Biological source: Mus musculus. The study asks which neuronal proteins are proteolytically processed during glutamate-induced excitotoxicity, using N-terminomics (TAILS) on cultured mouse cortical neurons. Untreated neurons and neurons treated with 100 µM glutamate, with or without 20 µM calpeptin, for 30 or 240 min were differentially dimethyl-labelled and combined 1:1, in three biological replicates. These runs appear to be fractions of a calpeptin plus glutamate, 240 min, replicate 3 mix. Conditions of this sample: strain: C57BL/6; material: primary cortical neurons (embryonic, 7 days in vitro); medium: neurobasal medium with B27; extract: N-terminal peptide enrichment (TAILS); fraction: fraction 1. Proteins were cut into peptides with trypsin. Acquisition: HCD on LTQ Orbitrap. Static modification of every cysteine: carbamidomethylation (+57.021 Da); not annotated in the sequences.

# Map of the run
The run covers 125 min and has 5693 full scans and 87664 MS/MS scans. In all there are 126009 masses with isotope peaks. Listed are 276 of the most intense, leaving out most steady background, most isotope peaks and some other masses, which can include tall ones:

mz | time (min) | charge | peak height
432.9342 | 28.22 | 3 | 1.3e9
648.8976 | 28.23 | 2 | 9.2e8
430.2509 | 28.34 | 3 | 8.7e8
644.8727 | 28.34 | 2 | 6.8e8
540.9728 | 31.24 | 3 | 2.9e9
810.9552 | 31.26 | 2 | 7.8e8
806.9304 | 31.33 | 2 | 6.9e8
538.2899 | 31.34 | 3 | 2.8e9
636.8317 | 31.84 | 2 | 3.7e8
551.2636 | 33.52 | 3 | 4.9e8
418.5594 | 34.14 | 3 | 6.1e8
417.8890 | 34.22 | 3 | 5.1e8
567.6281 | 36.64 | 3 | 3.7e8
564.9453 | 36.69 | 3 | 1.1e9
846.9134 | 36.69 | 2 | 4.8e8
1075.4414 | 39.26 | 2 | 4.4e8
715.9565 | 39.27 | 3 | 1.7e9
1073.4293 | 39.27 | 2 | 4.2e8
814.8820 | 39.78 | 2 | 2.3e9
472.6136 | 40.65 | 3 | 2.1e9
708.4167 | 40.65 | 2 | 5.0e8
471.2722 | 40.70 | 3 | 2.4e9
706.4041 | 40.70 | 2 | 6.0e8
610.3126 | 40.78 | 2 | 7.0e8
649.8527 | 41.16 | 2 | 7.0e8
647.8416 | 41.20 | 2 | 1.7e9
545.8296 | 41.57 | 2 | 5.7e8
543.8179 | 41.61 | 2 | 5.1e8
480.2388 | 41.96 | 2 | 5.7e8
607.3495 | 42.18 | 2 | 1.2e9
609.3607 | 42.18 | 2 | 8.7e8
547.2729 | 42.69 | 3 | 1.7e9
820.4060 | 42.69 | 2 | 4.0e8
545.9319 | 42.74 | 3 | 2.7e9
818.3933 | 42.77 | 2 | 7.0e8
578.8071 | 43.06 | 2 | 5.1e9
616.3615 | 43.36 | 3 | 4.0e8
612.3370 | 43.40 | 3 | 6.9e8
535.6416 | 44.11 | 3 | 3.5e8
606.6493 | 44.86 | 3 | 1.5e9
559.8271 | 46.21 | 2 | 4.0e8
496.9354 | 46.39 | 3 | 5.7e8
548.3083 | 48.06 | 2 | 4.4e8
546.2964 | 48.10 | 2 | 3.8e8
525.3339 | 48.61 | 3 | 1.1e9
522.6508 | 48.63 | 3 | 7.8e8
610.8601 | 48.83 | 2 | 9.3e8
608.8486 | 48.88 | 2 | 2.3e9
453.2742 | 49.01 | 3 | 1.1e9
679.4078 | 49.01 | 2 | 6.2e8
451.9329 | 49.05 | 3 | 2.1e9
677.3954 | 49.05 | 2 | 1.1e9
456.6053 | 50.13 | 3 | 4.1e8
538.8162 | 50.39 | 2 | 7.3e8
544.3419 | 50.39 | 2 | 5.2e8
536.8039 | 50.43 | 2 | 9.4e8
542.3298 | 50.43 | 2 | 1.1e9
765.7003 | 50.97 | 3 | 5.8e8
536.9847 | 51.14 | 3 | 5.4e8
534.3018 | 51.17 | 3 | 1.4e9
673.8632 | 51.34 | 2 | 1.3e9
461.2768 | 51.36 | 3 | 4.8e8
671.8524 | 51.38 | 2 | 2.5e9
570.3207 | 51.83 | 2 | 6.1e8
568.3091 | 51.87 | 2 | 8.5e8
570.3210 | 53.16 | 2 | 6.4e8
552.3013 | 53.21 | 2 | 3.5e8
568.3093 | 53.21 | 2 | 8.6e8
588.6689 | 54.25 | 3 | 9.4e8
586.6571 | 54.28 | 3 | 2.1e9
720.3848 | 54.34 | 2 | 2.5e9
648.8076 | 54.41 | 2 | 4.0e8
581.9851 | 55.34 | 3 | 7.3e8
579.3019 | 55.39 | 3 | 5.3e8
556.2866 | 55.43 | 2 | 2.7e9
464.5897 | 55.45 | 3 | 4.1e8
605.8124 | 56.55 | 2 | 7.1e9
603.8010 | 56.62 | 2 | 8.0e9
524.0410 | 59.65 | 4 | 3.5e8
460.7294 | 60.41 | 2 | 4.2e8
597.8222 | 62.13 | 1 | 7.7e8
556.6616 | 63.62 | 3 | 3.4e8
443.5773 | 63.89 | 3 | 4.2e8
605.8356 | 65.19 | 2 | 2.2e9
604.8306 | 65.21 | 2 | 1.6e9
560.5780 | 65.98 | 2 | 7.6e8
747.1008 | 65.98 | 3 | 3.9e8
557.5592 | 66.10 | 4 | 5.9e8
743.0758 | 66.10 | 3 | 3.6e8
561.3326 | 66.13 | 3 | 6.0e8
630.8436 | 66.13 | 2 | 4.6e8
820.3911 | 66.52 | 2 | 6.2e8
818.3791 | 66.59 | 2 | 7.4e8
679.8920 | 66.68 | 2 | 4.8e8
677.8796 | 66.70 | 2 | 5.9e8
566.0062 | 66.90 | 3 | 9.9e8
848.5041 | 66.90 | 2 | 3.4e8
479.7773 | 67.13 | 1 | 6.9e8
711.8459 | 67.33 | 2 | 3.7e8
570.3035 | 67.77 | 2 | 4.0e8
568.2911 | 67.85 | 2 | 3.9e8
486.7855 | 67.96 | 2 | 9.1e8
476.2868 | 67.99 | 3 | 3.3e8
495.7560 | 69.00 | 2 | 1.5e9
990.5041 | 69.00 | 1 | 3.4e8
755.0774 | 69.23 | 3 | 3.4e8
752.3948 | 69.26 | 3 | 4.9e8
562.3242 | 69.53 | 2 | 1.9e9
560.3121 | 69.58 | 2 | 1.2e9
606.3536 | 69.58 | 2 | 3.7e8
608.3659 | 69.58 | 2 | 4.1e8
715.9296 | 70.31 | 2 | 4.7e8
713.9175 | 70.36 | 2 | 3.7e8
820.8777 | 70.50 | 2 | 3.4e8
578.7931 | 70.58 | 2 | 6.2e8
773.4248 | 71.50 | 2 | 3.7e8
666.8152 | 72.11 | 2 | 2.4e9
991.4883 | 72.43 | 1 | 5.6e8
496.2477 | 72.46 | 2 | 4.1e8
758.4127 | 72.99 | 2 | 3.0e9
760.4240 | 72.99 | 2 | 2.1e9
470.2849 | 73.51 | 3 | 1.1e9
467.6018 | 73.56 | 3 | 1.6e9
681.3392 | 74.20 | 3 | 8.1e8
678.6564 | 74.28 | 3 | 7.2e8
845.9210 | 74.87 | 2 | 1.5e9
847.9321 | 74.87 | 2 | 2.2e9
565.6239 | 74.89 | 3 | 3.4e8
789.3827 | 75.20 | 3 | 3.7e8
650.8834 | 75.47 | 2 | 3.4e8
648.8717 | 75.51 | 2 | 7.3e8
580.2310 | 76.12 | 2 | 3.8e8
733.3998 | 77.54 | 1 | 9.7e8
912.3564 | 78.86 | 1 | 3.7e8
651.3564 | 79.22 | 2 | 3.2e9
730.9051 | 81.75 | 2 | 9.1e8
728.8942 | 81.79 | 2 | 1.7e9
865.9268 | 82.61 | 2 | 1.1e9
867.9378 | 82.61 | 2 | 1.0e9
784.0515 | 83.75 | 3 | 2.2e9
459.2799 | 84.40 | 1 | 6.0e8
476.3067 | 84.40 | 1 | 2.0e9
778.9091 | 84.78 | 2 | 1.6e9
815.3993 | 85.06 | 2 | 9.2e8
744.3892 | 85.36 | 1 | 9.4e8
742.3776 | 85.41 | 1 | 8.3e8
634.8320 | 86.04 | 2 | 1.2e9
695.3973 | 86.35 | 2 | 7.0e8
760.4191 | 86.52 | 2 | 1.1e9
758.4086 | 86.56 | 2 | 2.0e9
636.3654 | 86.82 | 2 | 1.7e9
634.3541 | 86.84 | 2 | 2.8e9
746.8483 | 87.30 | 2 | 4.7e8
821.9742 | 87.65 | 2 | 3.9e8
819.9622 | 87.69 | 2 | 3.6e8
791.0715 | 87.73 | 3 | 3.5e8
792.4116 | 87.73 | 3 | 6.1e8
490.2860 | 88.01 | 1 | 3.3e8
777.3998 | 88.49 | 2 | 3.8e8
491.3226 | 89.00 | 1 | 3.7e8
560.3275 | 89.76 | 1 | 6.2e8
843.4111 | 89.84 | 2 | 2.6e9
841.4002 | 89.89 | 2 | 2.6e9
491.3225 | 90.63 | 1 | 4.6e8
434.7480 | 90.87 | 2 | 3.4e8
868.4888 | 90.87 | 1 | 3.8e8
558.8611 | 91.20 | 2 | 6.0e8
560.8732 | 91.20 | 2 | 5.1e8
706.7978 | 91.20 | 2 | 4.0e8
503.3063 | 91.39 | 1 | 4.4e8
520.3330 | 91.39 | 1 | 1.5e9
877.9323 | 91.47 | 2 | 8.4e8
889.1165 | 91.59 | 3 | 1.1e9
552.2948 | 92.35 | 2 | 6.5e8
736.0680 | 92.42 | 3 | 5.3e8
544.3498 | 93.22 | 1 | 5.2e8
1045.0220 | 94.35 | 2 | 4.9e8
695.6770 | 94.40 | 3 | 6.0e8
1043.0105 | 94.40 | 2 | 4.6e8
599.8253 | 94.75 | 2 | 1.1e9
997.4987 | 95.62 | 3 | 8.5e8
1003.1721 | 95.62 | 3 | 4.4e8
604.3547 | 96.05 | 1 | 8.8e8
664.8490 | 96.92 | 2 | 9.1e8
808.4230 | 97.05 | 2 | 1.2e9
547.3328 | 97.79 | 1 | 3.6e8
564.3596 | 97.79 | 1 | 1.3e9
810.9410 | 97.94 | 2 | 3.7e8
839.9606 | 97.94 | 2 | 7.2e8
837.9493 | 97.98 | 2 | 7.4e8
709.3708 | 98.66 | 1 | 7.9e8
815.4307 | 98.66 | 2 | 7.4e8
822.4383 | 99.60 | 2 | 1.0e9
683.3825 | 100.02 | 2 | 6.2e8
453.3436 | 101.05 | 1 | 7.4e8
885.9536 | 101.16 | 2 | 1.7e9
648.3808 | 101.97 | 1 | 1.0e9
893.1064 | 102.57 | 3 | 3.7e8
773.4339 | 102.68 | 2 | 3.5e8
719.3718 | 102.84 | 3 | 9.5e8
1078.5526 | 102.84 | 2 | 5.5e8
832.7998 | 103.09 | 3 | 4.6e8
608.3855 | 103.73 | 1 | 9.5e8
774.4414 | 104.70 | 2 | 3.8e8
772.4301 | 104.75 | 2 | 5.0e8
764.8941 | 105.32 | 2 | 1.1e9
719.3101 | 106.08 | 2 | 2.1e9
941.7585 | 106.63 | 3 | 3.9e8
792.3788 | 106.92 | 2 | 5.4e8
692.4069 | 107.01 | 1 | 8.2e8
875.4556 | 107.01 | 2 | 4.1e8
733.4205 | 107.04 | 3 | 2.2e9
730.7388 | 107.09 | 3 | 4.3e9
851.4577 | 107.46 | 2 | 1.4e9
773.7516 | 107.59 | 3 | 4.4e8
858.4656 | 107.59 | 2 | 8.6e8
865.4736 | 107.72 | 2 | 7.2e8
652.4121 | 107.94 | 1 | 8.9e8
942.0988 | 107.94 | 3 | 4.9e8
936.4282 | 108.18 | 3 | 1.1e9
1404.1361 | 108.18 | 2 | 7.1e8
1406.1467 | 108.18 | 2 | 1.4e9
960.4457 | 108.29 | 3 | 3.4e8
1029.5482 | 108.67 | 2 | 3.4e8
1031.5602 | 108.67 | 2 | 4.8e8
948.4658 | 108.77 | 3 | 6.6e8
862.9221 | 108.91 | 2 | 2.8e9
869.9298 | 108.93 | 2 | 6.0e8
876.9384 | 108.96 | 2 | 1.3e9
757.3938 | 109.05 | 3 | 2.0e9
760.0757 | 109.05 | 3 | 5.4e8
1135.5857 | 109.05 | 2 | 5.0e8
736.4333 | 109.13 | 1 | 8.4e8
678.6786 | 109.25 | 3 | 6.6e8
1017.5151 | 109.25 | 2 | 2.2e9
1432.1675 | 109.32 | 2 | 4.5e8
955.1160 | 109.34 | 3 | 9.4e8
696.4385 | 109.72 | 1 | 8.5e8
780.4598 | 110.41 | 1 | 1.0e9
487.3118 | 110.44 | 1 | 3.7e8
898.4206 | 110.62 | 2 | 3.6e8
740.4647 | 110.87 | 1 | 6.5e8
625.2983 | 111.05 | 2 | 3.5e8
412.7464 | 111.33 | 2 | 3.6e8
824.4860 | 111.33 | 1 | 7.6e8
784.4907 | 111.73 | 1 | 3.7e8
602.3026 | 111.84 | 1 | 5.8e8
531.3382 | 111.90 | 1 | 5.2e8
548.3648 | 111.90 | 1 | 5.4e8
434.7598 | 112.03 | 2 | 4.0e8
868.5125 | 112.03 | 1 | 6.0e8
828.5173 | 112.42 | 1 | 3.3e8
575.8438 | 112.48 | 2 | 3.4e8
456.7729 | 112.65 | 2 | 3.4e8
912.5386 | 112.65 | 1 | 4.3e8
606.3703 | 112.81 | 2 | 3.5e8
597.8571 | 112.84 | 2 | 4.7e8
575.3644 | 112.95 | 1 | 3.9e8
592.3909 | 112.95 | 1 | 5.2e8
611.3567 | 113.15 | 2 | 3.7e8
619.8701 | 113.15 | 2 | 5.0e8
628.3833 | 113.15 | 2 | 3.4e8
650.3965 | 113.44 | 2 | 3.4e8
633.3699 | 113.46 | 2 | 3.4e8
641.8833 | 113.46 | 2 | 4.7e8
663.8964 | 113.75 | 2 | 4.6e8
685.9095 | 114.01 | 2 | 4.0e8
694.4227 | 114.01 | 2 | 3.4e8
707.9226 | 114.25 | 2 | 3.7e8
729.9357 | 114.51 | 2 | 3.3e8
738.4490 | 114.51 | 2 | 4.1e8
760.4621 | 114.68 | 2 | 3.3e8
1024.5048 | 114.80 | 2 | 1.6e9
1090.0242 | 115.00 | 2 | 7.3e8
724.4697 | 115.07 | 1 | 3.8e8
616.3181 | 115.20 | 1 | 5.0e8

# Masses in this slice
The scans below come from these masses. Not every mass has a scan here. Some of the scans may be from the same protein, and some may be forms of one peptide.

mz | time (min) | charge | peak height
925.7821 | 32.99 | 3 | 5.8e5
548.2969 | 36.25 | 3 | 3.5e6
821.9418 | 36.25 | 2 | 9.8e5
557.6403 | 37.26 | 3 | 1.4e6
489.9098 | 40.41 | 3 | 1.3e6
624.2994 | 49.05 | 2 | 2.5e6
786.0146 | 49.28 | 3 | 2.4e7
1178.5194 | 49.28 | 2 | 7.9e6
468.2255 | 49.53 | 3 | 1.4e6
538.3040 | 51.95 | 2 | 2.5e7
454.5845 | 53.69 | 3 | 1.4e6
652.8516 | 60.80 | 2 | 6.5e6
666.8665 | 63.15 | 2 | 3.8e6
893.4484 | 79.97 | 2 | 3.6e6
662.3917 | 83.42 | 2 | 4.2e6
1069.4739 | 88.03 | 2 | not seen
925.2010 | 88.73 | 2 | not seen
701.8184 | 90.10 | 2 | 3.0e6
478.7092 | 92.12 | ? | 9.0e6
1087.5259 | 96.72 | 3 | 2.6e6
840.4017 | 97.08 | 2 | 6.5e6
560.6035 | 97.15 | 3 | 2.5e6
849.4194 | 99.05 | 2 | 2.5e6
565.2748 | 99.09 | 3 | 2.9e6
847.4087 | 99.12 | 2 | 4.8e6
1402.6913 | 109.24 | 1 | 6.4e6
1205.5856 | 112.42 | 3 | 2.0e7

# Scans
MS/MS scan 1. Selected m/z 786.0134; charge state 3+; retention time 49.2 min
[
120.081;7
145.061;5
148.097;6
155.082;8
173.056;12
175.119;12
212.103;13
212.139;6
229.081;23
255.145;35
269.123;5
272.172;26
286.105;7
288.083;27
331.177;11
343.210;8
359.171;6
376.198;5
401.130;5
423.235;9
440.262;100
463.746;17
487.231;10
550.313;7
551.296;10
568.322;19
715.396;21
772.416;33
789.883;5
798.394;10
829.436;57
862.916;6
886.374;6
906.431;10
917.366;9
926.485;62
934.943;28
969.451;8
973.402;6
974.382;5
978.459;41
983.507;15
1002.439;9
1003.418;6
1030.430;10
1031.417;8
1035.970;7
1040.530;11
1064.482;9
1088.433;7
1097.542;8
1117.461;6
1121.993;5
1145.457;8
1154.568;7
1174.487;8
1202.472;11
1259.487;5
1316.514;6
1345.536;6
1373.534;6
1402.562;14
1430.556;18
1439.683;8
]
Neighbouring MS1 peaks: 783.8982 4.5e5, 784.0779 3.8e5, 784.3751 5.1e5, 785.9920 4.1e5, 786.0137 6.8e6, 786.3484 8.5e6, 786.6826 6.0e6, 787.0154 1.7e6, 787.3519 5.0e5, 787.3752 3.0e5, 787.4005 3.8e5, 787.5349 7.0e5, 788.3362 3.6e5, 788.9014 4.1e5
ID: (+42.01)-ADGDSGSERGGGGGGGGGPGGFQPAPR - 99%
Source protein: Transcriptional regulator protein Pur-beta (Purb, O35295)
Assignments:
120.08  immonium F
145.06  internal-SG
155.08  internal-GP
173.06  internal-DG
175.12  y1
212.10  internal-GGP
229.08  b2
255.15  y2-NH3
269.12  internal-GGGP
272.17  y2
286.11  b3
288.08  internal-DGD
343.21  y3
359.17  internal-PGGF
401.13  b4
423.24  y4-NH3
440.26  y4
463.75  y9++
487.23  internal-PGGFQ
551.30  y5-NH3
568.32  y5
715.40  y6
772.42  y7
789.88  y19-NH3++
798.39  y19++
829.44  y8
862.92  y20++
906.43  y21++
917.37  b9
926.49  y9
934.94  y22++
969.45  y23-H2O++
974.38  b10
978.46  y23++
983.51  y10
1035.97  y24++
1040.53  y11
1064.48  y25++
1088.43  b12
1097.54  y12
1121.99  y26++
1145.46  b13
1154.57  y13
1202.47  b14
1259.49  b15
1316.51  b16
1345.54  a17
1373.53  b17
1402.56  a18
1430.56  b18
1439.68  y18

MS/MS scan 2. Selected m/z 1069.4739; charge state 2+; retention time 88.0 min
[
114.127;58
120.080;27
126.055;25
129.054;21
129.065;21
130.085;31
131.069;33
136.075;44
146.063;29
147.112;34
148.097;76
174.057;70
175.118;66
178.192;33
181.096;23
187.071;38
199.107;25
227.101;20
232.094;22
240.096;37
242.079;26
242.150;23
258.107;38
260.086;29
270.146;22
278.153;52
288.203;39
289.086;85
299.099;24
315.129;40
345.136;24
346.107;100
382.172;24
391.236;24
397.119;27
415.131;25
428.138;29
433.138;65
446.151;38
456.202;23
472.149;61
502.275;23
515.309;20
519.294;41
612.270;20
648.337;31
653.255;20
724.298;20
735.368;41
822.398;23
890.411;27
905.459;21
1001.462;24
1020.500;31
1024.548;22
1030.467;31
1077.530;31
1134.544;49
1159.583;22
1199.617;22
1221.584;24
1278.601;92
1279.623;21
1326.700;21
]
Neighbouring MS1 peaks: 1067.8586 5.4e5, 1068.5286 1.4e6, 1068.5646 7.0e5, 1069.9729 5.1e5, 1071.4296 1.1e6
ID: (+42.01)-MDGSGEQLGSGGPTSSEQIMK - 99%
Source protein: Apoptosis regulator BAX (Bax, Q07813)
Assignments:
130.09  y1-NH3
146.06  a1
147.11  y1
174.06  b1
181.10  internal-PT-H2O
187.07  internal-GE
199.11  internal-PT
240.10  internal-EQ-H2O
242.08  internal-DGS-H2O
242.15  internal-QL
258.11  internal-EQ
260.09  internal-DGS
278.15  y2
289.09  b2
315.13  internal-GEQ
346.11  b3
391.24  y3
415.13  b4-H2O
433.14  b4
472.15  b5-H2O
502.28  y4-NH3
519.29  y4
648.34  y5
735.37  y6
822.40  y7
1020.50  y9
1077.53  y10
1134.54  y11
1221.58  y12
1278.60  y13

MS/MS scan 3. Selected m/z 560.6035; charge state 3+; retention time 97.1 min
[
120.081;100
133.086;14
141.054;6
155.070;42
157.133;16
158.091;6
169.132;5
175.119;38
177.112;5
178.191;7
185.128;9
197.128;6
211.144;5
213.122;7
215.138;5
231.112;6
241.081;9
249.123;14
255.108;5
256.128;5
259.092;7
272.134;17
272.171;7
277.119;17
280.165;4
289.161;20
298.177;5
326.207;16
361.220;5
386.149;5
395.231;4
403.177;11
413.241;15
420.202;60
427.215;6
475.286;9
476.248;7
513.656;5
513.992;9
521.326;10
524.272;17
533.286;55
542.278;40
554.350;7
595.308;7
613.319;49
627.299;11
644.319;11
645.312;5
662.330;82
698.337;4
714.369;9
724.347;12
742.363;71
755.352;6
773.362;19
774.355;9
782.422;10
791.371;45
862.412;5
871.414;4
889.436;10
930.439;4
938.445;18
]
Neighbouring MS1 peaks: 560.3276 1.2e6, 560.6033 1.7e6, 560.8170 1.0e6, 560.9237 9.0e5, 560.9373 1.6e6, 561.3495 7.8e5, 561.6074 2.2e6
ID: unidentified

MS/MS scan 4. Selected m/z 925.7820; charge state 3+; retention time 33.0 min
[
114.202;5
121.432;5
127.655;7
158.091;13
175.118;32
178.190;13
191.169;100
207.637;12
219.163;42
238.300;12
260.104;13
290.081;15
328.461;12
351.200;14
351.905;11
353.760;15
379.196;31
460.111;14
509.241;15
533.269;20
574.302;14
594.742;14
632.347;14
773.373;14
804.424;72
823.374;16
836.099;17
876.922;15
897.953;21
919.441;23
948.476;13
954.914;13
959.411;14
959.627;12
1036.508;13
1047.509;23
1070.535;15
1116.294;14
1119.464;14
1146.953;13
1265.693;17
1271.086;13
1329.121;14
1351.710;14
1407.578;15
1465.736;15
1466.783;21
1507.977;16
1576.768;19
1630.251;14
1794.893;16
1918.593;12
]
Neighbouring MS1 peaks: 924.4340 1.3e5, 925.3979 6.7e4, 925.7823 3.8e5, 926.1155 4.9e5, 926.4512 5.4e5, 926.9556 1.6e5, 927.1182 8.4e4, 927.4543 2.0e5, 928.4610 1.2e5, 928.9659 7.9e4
ID: (+32.06)-SVCEQGTSTAEQNSGK(+32.06)QDATVQTER - 40%
Source protein: TP53-binding protein 1 (Tp53bp1, P70399), if the peptide is right
Assignments:
158.09  y1-NH3
175.12  y1
191.17  a2
219.16  b2
260.10  internal-VC
290.08  internal-CE
351.20  a3
379.20  b3
533.27  y4
632.35  y5
804.42  y7
919.44  y8
1047.51  y9
1070.54  y20++
1351.71  y12
1407.58  b13-NH3
1465.74  y13
1576.77  y14-NH3

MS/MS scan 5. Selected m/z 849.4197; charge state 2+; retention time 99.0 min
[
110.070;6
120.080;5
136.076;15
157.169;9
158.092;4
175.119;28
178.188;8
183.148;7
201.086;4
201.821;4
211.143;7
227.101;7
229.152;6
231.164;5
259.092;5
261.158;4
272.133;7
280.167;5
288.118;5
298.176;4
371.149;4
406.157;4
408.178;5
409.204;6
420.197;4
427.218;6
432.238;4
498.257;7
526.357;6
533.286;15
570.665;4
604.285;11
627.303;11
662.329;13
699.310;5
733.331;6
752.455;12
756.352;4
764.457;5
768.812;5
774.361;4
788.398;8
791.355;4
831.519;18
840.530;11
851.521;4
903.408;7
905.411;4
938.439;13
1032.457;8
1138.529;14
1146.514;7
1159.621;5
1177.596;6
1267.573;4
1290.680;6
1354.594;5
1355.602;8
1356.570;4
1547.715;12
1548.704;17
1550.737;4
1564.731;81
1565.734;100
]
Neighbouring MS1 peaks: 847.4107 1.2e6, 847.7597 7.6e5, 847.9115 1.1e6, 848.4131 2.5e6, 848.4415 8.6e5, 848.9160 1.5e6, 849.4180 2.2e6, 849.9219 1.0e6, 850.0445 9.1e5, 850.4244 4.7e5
ID: (+32.06)-TPLSEAEFEEIMNR - 90%
Source protein: Cleavage and polyadenylation specificity factor subunit 6 (Cpsf6, Q6NVF9)
Assignments:
120.08  immonium F
158.09  y1-NH3
175.12  y1
231.16  b2
272.13  y2-NH3
280.17  internal-PLS-H2O
288.12  internal-SEA
298.18  internal-PLS
427.22  internal-PLSE
498.26  internal-PLSEA
533.29  y4
662.33  y5
774.36  y13-NH3++
938.44  y7
1138.53  y9
1267.57  y10
1354.59  y11
1547.72  y13-NH3
1564.73  y13
1565.73  y13 M+1

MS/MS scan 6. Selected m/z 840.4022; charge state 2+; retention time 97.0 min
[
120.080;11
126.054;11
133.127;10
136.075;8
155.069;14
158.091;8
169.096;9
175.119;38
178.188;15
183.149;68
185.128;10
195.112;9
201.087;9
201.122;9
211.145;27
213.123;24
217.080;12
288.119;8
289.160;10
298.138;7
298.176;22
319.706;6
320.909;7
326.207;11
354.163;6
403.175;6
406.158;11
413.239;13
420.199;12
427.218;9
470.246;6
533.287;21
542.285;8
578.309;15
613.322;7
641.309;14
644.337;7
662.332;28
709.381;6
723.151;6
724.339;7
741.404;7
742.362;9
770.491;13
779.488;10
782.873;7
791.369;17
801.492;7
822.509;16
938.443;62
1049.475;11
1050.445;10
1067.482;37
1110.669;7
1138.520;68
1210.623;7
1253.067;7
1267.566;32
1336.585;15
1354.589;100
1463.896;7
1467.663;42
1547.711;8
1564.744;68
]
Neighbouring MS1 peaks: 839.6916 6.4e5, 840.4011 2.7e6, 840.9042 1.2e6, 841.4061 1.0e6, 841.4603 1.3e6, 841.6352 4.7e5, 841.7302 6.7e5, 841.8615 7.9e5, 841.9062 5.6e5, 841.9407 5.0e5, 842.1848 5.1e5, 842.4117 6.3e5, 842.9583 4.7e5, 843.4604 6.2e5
ID: no confident match

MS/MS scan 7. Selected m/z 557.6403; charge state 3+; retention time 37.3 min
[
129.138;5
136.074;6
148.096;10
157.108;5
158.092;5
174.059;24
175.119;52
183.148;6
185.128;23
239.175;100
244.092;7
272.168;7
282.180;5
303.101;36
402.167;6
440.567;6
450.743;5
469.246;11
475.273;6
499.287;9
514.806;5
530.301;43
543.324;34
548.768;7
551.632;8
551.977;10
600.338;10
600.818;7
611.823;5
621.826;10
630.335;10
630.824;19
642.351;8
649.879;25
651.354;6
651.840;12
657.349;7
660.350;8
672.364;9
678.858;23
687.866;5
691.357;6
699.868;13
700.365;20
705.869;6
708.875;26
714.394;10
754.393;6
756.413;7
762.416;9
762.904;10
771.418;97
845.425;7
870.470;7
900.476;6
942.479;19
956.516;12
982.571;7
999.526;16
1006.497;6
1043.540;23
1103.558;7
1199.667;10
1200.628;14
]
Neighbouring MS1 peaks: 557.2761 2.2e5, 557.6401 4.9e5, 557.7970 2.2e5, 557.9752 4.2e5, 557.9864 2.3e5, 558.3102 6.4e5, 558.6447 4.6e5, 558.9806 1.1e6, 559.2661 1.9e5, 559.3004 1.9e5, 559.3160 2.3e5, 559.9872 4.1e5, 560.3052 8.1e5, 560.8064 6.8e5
ID: (+28.03)-TNEVK(+28.03)SGGAVEPLGTR - 90%
Source protein: Zinc finger protein ZPR1 (Zpr1, Q62384)
Assignments:
157.11  y1-H2O
158.09  y1-NH3
175.12  y1
272.17  y5++
450.74  b9++
499.29  internal-NEVK(+28.03)
543.32  y5
551.63  parent-H2O+++
600.34  y12++
649.88  y13++
672.36  y6
714.39  y14++
762.42  y15-H2O++
762.90  y15-NH3++
771.42  y15++
900.48  b9
956.52  y10
1043.54  y11
1199.67  y12

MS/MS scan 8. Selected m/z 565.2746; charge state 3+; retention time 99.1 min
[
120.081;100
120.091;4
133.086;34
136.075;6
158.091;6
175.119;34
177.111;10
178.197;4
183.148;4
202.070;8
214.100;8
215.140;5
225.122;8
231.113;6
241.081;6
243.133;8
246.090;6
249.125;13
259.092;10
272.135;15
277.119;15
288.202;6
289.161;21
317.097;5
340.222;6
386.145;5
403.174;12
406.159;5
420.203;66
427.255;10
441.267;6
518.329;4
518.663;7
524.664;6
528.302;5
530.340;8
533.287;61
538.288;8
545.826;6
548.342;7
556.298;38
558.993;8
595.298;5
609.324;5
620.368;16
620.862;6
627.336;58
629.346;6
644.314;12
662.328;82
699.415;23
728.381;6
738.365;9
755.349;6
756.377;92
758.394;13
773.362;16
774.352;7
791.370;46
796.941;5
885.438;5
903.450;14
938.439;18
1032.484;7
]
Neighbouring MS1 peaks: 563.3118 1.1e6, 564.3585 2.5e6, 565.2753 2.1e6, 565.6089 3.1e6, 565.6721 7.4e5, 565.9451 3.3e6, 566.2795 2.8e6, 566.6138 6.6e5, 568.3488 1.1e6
Against scan 5, this peptide measures about 4.02 Da lighter. Shared peaks include that scan's y1, y4, y5 and y7.
ID: (+28.03)-TPLSEAEFEEIMNR - 90%
Source protein: Cleavage and polyadenylation specificity factor subunit 6 (Cpsf6, Q6NVF9)
Assignments:
120.08  immonium F
158.09  y1-NH3
175.12  y1
215.14  internal-EI-CO
225.12  internal-EI-H2O
241.08  internal-EE-H2O
243.13  internal-EI
246.09  internal-MN
249.13  internal-EF-CO
259.09  internal-EE
272.14  y2-NH3
277.12  internal-EF
289.16  y2
340.22  b3
403.17  y3-NH3
406.16  internal-EFE
420.20  y3
427.26  b4
528.30  a5
533.29  y4
538.29  b5-H2O
556.30  b5
609.32  b6-H2O
627.34  b6
644.31  y5-H2O
662.33  y5
728.38  a7
738.37  b7-H2O
756.38  b7
773.36  y6-H2O
774.35  y6-NH3
791.37  y6
885.44  b8-H2O
903.45  b8
938.44  y7
1032.48  b9

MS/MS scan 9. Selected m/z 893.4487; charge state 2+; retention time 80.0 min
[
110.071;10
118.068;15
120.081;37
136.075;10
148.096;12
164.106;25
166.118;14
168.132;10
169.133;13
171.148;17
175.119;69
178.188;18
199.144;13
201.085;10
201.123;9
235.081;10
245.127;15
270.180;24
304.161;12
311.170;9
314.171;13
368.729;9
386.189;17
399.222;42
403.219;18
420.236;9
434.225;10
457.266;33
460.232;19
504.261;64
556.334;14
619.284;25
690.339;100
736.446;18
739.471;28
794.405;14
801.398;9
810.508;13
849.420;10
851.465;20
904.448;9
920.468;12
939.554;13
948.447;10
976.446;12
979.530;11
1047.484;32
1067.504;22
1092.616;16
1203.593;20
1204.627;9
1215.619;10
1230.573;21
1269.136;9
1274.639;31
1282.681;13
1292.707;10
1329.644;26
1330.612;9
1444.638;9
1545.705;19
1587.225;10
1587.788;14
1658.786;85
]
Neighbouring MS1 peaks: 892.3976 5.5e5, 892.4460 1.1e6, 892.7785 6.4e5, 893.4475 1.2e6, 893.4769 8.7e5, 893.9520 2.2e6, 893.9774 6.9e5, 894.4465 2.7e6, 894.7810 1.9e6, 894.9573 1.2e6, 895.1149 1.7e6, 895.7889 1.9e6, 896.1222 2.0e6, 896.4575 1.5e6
ID: (+28.03)-VITDVYYVDGTEVER - 90%
Source protein: TP53-binding protein 1 (Tp53bp1, P70399)
Assignments:
136.08  immonium Y
175.12  y1
304.16  y2
457.27  b4
556.33  b5
690.34  y6
904.45  y8
1067.50  y9
1230.57  y10
1329.64  y11
1444.64  y12
1545.71  y13
1658.79  y14

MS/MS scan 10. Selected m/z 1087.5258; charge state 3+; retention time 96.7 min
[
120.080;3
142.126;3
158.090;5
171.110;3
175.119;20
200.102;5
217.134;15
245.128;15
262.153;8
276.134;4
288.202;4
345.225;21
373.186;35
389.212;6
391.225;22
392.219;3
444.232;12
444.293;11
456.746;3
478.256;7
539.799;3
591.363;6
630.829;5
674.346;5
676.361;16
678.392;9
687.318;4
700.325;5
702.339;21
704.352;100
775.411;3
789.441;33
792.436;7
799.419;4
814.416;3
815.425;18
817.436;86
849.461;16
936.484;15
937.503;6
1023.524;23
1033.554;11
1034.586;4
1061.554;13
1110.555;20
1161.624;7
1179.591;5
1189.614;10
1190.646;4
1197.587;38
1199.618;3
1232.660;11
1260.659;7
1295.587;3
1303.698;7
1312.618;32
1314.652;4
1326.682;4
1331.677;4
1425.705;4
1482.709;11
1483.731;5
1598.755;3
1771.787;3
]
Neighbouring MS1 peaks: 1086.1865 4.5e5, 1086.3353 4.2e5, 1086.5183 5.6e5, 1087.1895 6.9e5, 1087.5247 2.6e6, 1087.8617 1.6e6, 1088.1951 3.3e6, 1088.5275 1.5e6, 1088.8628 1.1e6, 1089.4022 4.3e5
ID: (+32.06)-RSDSPEIPFQAATGSSDGLDSSSSGNSFVGLR - 90%
Source protein: TP53-binding protein 1 (Tp53bp1, P70399)
Assignments:
120.08  immonium F
158.09  y1-NH3
175.12  y1
200.10  internal-QA
217.13  internal-PF-CO
245.13  internal-PF
276.13  internal-FQ
288.20  y2
345.23  y3
373.19  internal-PFQ
391.23  b3
444.29  y4
478.26  b4
591.36  y5
630.83  b11++
676.36  a6
678.39  y6
687.32  b6-NH3
704.35  b6
775.41  y7-NH3
789.44  a7
792.44  y7
799.42  b7-H2O
817.44  b7
849.46  y8
936.48  y9
1023.52  y10
1061.55  b9
1110.56  y11
1161.62  a10
1179.59  y12-H2O
1189.61  b10
1197.59  y12
1232.66  a11
1260.66  b11
1295.59  y13-NH3
1303.70  a12
1312.62  y13
1314.65  b12-NH3
1331.68  b12
1425.71  y14
1482.71  y15
1771.79  y18

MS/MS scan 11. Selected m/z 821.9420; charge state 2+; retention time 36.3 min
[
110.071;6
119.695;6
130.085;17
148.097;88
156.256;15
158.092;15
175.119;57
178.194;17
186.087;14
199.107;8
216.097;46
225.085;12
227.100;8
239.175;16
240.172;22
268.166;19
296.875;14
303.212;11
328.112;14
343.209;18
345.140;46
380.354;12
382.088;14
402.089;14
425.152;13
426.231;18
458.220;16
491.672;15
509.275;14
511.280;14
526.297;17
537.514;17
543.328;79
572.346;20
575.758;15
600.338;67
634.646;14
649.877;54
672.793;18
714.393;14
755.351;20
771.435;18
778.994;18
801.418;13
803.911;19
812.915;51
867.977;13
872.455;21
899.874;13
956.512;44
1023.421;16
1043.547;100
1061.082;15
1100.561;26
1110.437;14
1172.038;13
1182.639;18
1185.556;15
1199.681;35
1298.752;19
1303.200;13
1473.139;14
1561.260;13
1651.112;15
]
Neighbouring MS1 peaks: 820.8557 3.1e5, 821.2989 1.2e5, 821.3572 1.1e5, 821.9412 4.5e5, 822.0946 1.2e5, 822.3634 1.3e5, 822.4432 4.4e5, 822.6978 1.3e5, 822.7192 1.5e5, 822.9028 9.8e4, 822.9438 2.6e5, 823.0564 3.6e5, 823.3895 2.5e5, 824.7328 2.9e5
Against scan 7, the neutral mass is about 28.03 Da lighter. The peaks in common include that scan's y1, y5, y10, y11, y12, y13++ and y14++. Moved by the same mass: scan 7's b9 to 872.46.
ID: TNEVK(+28.03)SGGAVEPLGTR - 90%
Source protein: Zinc finger protein ZPR1 (Zpr1, Q62384)
Assignments:
158.09  y1-NH3
175.12  y1
186.09  internal-GGA
216.10  b2
268.17  internal-PLG
328.11  b3-NH3
345.14  b3
526.30  y5-NH3
543.33  y5
600.34  b5
649.88  y13++
714.39  y14++
771.44  y7
801.42  b8
872.46  b9
956.51  y10
1043.55  y11
1100.56  b11
1182.64  y12-NH3
1199.68  y12
1298.75  y13

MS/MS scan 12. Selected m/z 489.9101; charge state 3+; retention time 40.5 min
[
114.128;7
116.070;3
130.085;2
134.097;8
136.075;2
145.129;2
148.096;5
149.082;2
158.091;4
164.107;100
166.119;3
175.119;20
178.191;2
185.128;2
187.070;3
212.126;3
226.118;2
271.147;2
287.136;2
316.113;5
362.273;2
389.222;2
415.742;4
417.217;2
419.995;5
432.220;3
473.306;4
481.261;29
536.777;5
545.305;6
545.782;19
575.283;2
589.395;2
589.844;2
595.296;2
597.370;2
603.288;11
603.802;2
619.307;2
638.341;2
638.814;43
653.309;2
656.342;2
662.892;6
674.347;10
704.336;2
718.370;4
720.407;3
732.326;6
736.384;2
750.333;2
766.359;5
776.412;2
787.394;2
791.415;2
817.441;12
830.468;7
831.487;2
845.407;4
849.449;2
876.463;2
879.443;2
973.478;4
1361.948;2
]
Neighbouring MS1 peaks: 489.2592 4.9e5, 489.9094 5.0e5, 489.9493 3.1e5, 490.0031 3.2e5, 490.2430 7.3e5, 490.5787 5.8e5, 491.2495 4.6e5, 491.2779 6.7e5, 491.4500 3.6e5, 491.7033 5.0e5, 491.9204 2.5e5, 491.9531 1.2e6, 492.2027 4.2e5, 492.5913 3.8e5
ID: (+28.03)-YADEMK(+28.03)EIQER - 90%
Source protein: Transcriptional regulator protein Pur-beta (Purb, O35295)
Assignments:
136.08  immonium Y
158.09  y1-NH3
164.11  a1
175.12  y1
187.07  internal-AD
287.14  y2-NH3
316.11  internal-ADE
415.74  y6++
417.22  internal-EMK(+28.03)
432.22  y3
481.26  y7++
536.78  y8-H2O++
545.31  y4
545.78  y8++
638.81  y10++
656.34  y5-H2O
674.35  y5
830.47  y6

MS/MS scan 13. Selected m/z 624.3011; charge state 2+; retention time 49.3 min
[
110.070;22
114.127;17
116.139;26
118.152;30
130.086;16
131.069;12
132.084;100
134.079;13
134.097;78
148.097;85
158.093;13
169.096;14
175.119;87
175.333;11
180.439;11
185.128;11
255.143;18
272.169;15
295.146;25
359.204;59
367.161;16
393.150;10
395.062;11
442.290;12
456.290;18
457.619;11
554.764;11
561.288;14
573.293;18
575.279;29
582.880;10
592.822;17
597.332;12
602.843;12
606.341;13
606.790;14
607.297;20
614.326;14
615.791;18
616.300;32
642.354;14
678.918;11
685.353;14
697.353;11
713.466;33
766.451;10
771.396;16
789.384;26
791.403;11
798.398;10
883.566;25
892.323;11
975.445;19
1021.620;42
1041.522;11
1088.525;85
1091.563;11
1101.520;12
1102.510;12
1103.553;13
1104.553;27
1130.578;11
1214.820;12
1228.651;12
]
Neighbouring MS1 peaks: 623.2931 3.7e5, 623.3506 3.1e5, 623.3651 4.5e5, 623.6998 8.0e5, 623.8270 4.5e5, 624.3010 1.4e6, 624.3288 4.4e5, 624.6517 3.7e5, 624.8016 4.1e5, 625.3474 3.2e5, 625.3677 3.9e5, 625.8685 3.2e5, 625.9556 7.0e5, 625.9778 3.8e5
ID: (+28.03)-MIADVDTDSPR - 90%
Source protein: Apoptosis regulator BAX (Bax, Q07813)
Assignments:
132.08  a1
158.09  y1-NH3
175.12  y1
255.14  y2-NH3
272.17  y2
359.20  y3
575.28  y5
615.79  parent-NH3++
789.38  y7
975.45  y9
1088.53  y10

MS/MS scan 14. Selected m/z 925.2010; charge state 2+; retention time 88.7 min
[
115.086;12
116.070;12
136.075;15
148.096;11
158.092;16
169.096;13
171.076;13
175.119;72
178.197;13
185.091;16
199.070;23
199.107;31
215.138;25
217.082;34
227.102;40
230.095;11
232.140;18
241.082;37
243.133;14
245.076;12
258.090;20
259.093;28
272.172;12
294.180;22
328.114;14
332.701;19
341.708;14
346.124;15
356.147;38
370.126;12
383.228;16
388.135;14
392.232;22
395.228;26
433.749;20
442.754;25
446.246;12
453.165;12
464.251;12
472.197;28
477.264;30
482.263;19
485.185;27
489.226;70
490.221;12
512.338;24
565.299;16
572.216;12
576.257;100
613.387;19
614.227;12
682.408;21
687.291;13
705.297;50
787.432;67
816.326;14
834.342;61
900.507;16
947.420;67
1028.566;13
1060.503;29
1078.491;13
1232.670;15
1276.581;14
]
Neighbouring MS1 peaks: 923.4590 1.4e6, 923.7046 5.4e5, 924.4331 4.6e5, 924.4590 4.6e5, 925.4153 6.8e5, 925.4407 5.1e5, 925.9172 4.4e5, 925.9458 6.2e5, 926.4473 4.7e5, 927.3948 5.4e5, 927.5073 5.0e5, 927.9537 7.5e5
ID: no peptide assigned

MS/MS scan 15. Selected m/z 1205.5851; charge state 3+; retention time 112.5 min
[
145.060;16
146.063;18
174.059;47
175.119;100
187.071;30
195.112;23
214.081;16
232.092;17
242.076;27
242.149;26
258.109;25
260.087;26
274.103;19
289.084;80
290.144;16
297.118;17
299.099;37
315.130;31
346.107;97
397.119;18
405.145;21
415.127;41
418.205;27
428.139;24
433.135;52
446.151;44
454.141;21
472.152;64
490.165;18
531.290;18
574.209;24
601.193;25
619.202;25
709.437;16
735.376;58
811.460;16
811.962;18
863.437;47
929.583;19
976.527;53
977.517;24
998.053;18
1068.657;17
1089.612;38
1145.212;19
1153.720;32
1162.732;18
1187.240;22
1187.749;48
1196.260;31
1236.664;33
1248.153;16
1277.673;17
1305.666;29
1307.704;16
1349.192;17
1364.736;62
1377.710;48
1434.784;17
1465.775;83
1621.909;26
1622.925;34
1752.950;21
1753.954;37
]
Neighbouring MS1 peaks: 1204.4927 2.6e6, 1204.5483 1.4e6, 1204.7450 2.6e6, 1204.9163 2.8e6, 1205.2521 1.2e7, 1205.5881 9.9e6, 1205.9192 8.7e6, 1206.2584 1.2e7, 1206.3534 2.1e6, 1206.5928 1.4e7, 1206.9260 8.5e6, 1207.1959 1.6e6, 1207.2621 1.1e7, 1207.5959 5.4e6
ID: (+28.03)-M(+15.99)DGSGEQLGSGGPTSSEQIMK(+28.03)TGAFLLQGFIQDR - 40%
Source protein: Apoptosis regulator BAX (Bax, Q07813), if the peptide is right
Assignments:
175.12  y1
242.08  internal-DGS-H2O
260.09  internal-DGS
274.10  internal-SGE
290.14  y2
297.12  internal-GEQ-H2O
315.13  internal-GEQ
418.21  y3
531.29  y4
735.38  y6
811.46  y14++
811.96  y14++ M+1
863.44  y7
976.53  y8
1089.61  y9
1236.66  y10
1248.15  y22++
1307.70  y11
1364.74  y12
1465.78  y13
1621.91  y14
1622.93  y14 M+1
1752.95  y15
1753.95  y15 M+1

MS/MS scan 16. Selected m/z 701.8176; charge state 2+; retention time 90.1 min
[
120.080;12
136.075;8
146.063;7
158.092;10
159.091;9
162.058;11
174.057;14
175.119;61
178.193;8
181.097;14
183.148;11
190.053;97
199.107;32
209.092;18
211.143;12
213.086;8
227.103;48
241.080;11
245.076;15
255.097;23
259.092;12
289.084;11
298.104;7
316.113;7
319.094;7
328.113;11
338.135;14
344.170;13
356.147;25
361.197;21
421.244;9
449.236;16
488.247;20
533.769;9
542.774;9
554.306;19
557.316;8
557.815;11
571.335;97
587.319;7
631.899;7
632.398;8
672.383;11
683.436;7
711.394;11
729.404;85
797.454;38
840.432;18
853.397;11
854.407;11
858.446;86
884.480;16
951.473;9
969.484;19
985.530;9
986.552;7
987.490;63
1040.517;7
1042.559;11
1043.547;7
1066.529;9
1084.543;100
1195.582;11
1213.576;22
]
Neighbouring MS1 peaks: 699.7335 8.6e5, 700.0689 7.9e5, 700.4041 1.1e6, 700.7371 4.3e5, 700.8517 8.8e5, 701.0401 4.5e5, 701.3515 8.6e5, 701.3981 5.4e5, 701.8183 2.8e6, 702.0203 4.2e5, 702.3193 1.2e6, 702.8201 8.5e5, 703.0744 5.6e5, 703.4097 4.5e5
ID: (+42.01)-M(+15.99)EPEEGTPLWR - 99%
Source protein: COMM domain-containing protein 8 (Commd8, Q9CZG3)
Assignments:
158.09  y1-NH3
159.09  immonium W
162.06  a1
175.12  y1
181.10  internal-TP-H2O
183.15  internal-PL-CO
190.05  b1
199.11  internal-TP
209.09  internal-EP-H2O
211.14  internal-PL
227.10  internal-EP
241.08  internal-EE-H2O
255.10  b2-CH4SO
259.09  internal-EE
298.10  internal-EEG-H2O
316.11  internal-EEG
319.09  b2
338.14  internal-EPE-H2O
344.17  y2-NH3
356.15  internal-EPE
361.20  y2
533.77  y9-H2O++
542.77  y9++
554.31  y4-NH3
571.34  y4
672.38  y5
711.39  y6-H2O
729.40  y6
840.43  y7-H2O
858.45  y7
969.48  y8-H2O
987.49  y8
1066.53  y9-H2O
1084.54  y9
1195.58  y10-H2O
1213.58  y10

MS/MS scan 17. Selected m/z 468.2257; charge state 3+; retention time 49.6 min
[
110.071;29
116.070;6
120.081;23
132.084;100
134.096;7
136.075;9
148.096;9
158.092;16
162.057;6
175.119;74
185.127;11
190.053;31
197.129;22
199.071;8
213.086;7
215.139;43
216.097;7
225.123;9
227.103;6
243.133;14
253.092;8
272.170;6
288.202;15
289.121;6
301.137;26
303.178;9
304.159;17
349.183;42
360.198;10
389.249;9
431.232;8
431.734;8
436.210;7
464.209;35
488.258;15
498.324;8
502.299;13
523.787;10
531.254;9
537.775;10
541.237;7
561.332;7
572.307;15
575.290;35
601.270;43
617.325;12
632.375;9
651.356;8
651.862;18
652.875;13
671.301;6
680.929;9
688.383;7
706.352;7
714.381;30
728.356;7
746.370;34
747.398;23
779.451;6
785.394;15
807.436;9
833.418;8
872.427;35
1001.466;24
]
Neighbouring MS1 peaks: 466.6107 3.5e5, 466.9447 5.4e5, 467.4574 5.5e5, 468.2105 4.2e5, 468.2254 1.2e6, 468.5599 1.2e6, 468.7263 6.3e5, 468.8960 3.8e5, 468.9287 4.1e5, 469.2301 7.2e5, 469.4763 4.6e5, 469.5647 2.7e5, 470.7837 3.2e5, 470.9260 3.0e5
ID: (+28.03)-MELESALHDSSR - 90%
Source protein: Glypican-1 (Gpc1, Q9QZF2)
Assignments:
110.07  immonium H
132.08  a1
158.09  y1-NH3
175.12  y1
185.13  internal-AL
215.14  internal-EL-CO
225.12  internal-EL-H2O
243.13  internal-EL
253.09  internal-HD
289.12  b2
301.14  y5++
349.18  y3
464.21  y4
531.25  b4
601.27  y5
671.30  b6-H2O
785.39  y7
872.43  y8
1001.47  y9

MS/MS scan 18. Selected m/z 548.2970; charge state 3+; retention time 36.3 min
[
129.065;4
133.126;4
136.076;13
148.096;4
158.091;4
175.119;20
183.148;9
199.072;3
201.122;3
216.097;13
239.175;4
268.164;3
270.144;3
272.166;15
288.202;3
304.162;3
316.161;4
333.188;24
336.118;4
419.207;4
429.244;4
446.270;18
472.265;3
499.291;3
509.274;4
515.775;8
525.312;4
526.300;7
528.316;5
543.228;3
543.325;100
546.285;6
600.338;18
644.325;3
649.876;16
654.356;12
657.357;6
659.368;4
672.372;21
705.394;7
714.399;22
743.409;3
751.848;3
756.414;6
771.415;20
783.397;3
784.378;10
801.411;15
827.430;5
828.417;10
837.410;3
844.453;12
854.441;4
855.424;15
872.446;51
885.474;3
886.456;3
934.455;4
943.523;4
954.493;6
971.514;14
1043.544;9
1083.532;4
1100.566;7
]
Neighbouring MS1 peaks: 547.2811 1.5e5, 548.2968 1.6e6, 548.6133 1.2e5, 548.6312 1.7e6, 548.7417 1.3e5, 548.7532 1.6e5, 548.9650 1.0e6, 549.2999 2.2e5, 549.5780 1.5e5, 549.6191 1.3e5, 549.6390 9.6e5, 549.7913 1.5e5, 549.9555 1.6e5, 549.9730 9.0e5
The same neutral mass as scan 11, at another charge and at about the same time. Recurring here: that scan's b8, b9, b11, y1, y5, y11, y13++ and y14++.
ID: TNEVK(+28.03)SGGAVEPLGTR - 85%
Source protein: Zinc finger protein ZPR1 (Zpr1, Q62384)
Assignments:
129.07  internal-GA
158.09  y1-NH3
175.12  y1
199.07  b2-NH3
216.10  b2
268.16  internal-PLG
272.17  y5++
316.16  y3-NH3
333.19  y3
429.24  y4-NH3
446.27  y4
499.29  internal-NEVK(+28.03)
525.31  y5-H2O
526.30  y5-NH3
543.33  y5
600.34  b5
649.88  y13++
654.36  y6-H2O
672.37  y6
705.39  y14-H2O++
714.40  y14++
771.42  y15++
783.40  b8-H2O
784.38  b8-NH3
801.41  b8
844.45  a9
854.44  b9-H2O
855.42  b9-NH3
872.45  b9
943.52  a10
954.49  b10-NH3
971.51  b10
1043.54  y11
1083.53  b11-NH3
1100.57  b11

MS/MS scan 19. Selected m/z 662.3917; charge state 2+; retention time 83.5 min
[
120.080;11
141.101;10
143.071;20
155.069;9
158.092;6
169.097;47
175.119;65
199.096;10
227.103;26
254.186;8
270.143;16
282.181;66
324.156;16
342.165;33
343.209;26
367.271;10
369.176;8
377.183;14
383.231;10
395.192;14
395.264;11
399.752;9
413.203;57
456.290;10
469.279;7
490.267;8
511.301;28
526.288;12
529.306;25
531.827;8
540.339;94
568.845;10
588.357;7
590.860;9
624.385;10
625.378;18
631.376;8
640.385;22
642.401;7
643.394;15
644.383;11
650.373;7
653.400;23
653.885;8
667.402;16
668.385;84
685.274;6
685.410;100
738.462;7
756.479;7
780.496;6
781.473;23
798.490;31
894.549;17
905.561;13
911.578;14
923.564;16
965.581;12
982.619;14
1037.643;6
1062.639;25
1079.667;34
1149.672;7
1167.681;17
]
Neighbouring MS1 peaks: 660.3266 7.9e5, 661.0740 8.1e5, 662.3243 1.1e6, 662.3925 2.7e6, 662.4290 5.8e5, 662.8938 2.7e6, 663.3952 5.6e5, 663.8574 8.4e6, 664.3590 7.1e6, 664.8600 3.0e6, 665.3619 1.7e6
ID: (+42.01)-TTPALLPLSGRR - 99%
Source protein: Mannosyl-oligosaccharide 1,2-alpha-mannosidase IB (Man1a2, P39098)
Assignments:
141.10  internal-PA-CO
158.09  y1-NH3
169.10  internal-PA
175.12  y1
227.10  b2-H2O
270.14  internal-TPA
282.18  internal-PAL
324.16  b3-H2O
342.17  b3
343.21  y6++
383.23  internal-TPAL
395.19  b4-H2O
395.26  internal-PALL
399.75  y7++
413.20  b4
456.29  y8++
511.30  internal-PLSGR
526.29  b5
531.83  y10-NH3++
540.34  y10++
588.36  y5
590.86  y11++
667.40  y6-H2O
668.39  y6-NH3
685.41  y6
781.47  y7-NH3
798.49  y7
894.55  y8-NH3
911.58  y8
965.58  y9-NH3
982.62  y9
1062.64  y10-NH3
1079.67  y10
1149.67  b11

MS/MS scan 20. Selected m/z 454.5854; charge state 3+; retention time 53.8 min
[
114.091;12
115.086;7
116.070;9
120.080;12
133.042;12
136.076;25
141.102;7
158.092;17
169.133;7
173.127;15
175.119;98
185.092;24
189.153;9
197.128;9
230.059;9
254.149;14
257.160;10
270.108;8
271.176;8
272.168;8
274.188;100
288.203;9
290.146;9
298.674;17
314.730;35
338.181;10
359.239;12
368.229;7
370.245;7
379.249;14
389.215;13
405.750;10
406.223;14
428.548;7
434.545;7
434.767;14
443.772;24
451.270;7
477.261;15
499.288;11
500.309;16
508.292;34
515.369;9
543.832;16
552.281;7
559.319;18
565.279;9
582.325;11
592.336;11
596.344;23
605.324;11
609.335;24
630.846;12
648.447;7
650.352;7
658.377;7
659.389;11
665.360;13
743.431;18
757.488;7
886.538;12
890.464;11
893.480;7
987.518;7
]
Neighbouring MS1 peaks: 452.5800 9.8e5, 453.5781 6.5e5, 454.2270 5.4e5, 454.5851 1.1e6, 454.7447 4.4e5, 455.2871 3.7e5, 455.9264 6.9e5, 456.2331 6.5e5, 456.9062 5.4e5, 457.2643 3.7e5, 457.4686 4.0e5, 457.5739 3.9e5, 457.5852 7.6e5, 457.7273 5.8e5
ID: TPNK(+28.03)IDLYDVR - 85%
Source protein: Voltage-dependent calcium channel subunit alpha-2/delta-1 (Cacna2d1, O08532)
Assignments:
136.08  immonium Y
158.09  y1-NH3
175.12  y1
257.16  y2-NH3
274.19  y2
368.23  internal-PNK(+28.03)
389.22  y3
451.27  b4-H2O
499.29  internal-NK(+28.03)ID
552.28  y4
582.33  y9++
596.34  internal-PNK(+28.03)ID
630.85  y10++
665.36  y5
893.48  y7

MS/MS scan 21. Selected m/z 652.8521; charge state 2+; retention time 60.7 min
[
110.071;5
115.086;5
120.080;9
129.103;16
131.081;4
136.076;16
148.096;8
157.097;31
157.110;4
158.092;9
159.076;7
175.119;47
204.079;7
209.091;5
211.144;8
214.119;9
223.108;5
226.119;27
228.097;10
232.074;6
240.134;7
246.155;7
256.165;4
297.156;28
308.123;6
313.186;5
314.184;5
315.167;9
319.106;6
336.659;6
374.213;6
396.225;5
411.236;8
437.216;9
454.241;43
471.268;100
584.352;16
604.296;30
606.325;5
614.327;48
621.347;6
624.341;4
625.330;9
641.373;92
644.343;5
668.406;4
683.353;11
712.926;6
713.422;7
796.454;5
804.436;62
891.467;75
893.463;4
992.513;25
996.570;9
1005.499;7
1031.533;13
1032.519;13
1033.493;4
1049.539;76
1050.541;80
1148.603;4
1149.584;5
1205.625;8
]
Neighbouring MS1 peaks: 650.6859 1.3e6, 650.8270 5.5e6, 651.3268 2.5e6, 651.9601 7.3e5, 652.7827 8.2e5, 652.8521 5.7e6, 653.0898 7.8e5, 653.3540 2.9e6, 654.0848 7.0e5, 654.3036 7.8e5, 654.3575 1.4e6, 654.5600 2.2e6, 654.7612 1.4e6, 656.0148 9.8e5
ID: VGVGTSYGLPQAR - 99%
Source protein: Neurobeachin (Nbea, Q9EPN1)
Assignments:
129.10  a2
131.08  internal-GT-CO
136.08  immonium Y
157.10  b2
157.11  y1-H2O
158.09  y1-NH3
159.08  internal-GT
175.12  y1
211.14  internal-LP
214.12  internal-GVG
226.12  internal-PQ
246.16  y2
256.17  b3
297.16  internal-PQA
308.12  internal-SYG
313.19  b4
315.17  internal-GVGT
374.21  y3
396.23  b5-H2O
454.24  y4-NH3
471.27  y4
584.35  y5
624.34  y6-NH3
641.37  y6
644.34  parent-NH3++
804.44  y7
891.47  y8
992.51  y9
1031.53  y10-H2O
1032.52  y10-NH3
1049.54  y10
1050.54  y10 M+1
1148.60  y11
1205.63  y12

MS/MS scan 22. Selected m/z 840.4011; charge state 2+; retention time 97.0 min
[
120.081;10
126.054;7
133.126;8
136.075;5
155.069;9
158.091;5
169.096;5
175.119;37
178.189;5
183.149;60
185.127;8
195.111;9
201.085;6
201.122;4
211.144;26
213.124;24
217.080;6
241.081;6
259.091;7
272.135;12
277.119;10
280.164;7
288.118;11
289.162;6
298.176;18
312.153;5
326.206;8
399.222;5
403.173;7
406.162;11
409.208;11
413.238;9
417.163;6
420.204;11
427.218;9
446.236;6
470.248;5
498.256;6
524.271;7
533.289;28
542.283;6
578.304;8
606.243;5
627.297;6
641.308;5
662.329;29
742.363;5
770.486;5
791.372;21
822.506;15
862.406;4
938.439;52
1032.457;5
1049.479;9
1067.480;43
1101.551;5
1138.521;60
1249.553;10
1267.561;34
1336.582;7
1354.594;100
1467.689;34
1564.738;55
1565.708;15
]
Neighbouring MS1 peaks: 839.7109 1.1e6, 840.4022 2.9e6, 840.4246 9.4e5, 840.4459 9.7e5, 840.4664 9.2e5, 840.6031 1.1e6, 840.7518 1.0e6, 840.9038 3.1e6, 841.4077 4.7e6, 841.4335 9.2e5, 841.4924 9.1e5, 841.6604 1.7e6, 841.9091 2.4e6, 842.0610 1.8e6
ID: unknown

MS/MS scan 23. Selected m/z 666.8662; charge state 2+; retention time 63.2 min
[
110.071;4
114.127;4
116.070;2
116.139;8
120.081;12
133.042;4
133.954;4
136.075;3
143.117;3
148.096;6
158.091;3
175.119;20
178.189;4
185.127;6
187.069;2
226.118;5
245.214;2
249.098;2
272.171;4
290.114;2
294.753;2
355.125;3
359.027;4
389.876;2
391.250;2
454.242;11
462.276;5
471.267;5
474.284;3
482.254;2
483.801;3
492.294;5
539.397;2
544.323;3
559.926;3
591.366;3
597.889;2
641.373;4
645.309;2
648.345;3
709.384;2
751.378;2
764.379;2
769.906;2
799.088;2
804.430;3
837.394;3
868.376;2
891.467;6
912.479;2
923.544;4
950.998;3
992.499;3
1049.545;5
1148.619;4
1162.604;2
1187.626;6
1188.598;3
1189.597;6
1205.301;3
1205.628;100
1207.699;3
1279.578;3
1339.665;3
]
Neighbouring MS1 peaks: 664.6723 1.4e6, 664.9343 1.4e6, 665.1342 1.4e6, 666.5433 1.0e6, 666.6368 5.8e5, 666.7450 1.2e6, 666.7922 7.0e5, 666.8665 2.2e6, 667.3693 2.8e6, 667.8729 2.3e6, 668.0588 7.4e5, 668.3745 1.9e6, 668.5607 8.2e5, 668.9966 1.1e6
Relative to scan 21, the neutral mass is about 28.03 Da heavier. Recurring here: scan 21's y4, y6, y7, y8, y9, y10, y11 and y12. Moved by the same mass: scan 21's b2 to 185.13.
ID: (+28.03)-VGVGTSYGLPQAR - 90%
Source protein: Neurobeachin (Nbea, Q9EPN1)
Assignments:
136.08  immonium Y
158.09  y1-NH3
175.12  y1
185.13  b2
226.12  internal-PQ
454.24  y4-NH3
471.27  y4
641.37  y6
804.43  y7
891.47  y8
992.50  y9
1049.55  y10
1148.62  y11
1187.63  y12-H2O
1188.60  y12-NH3
1205.63  y12

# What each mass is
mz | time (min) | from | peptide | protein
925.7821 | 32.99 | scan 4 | (+32.06)-SVCEQGTSTAEQNSGK(+32.06)QDATVQTER (only a guess) | Tp53bp1, if the peptide is right
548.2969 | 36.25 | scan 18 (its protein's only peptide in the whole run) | TNEVK(+28.03)SGGAVEPLGTR | Zpr1 (rests on one peptide)
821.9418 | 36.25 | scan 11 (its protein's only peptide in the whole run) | TNEVK(+28.03)SGGAVEPLGTR | Zpr1 (rests on one peptide)
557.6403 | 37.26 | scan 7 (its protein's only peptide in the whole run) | (+28.03)-TNEVK(+28.03)SGGAVEPLGTR | Zpr1 (rests on one peptide)
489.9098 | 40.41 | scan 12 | (+28.03)-YADEMK(+28.03)EIQER | Purb
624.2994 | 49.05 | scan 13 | (+28.03)-MIADVDTDSPR | Bax
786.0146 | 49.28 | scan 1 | (+42.01)-ADGDSGSERGGGGGGGGGPGGFQPAPR | Purb
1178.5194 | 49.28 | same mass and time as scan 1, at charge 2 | (+42.01)-ADGDSGSERGGGGGGGGGPGGFQPAPR | Purb
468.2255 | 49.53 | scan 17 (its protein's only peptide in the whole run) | (+28.03)-MELESALHDSSR | Gpc1 (rests on one peptide)
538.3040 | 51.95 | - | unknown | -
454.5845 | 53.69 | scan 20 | TPNK(+28.03)IDLYDVR | Cacna2d1
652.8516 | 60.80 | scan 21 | VGVGTSYGLPQAR | Nbea
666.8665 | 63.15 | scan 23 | (+28.03)-VGVGTSYGLPQAR | Nbea
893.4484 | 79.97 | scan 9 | (+28.03)-VITDVYYVDGTEVER | Tp53bp1
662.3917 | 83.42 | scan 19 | (+42.01)-TTPALLPLSGRR | Man1a2
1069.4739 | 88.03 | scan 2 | (+42.01)-MDGSGEQLGSGGPTSSEQIMK | Bax
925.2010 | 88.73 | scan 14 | unknown | -
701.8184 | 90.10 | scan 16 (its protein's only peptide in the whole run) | (+42.01)-M(+15.99)EPEEGTPLWR | Commd8 (rests on one peptide)
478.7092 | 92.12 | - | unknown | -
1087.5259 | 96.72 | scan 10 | (+32.06)-RSDSPEIPFQAATGSSDGLDSSSSGNSFVGLR | Tp53bp1
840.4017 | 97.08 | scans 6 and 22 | unknown | -
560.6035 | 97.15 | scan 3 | unknown | -
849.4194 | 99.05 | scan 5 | (+32.06)-TPLSEAEFEEIMNR | Cpsf6
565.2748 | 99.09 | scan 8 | (+28.03)-TPLSEAEFEEIMNR | Cpsf6
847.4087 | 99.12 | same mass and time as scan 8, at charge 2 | (+28.03)-TPLSEAEFEEIMNR | Cpsf6
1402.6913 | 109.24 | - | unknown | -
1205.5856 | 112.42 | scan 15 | (+28.03)-M(+15.99)DGSGEQLGSGGPTSSEQIMK(+28.03)TGAFLLQGFIQDR (only a guess) | Bax, if the peptide is right

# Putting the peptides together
- Scans 1 and 12: 2 peptides of Transcriptional regulator protein Pur-beta (Purb, O35295). These scans cover residues 2-28 and 287-297 of its 324 residues.
- Scans 2 and 13: 2 peptides of Apoptosis regulator BAX (Bax, Q07813). These scans cover residues 1-21 and 79-89 of its 192 residues. Scan 15 may belong here too.
- Scans 9 and 10: 2 peptides of TP53-binding protein 1 (Tp53bp1, P70399). These scans cover residues 1250-1264 and 1456-1487 of its 1969 residues. Scan 4 may belong here too.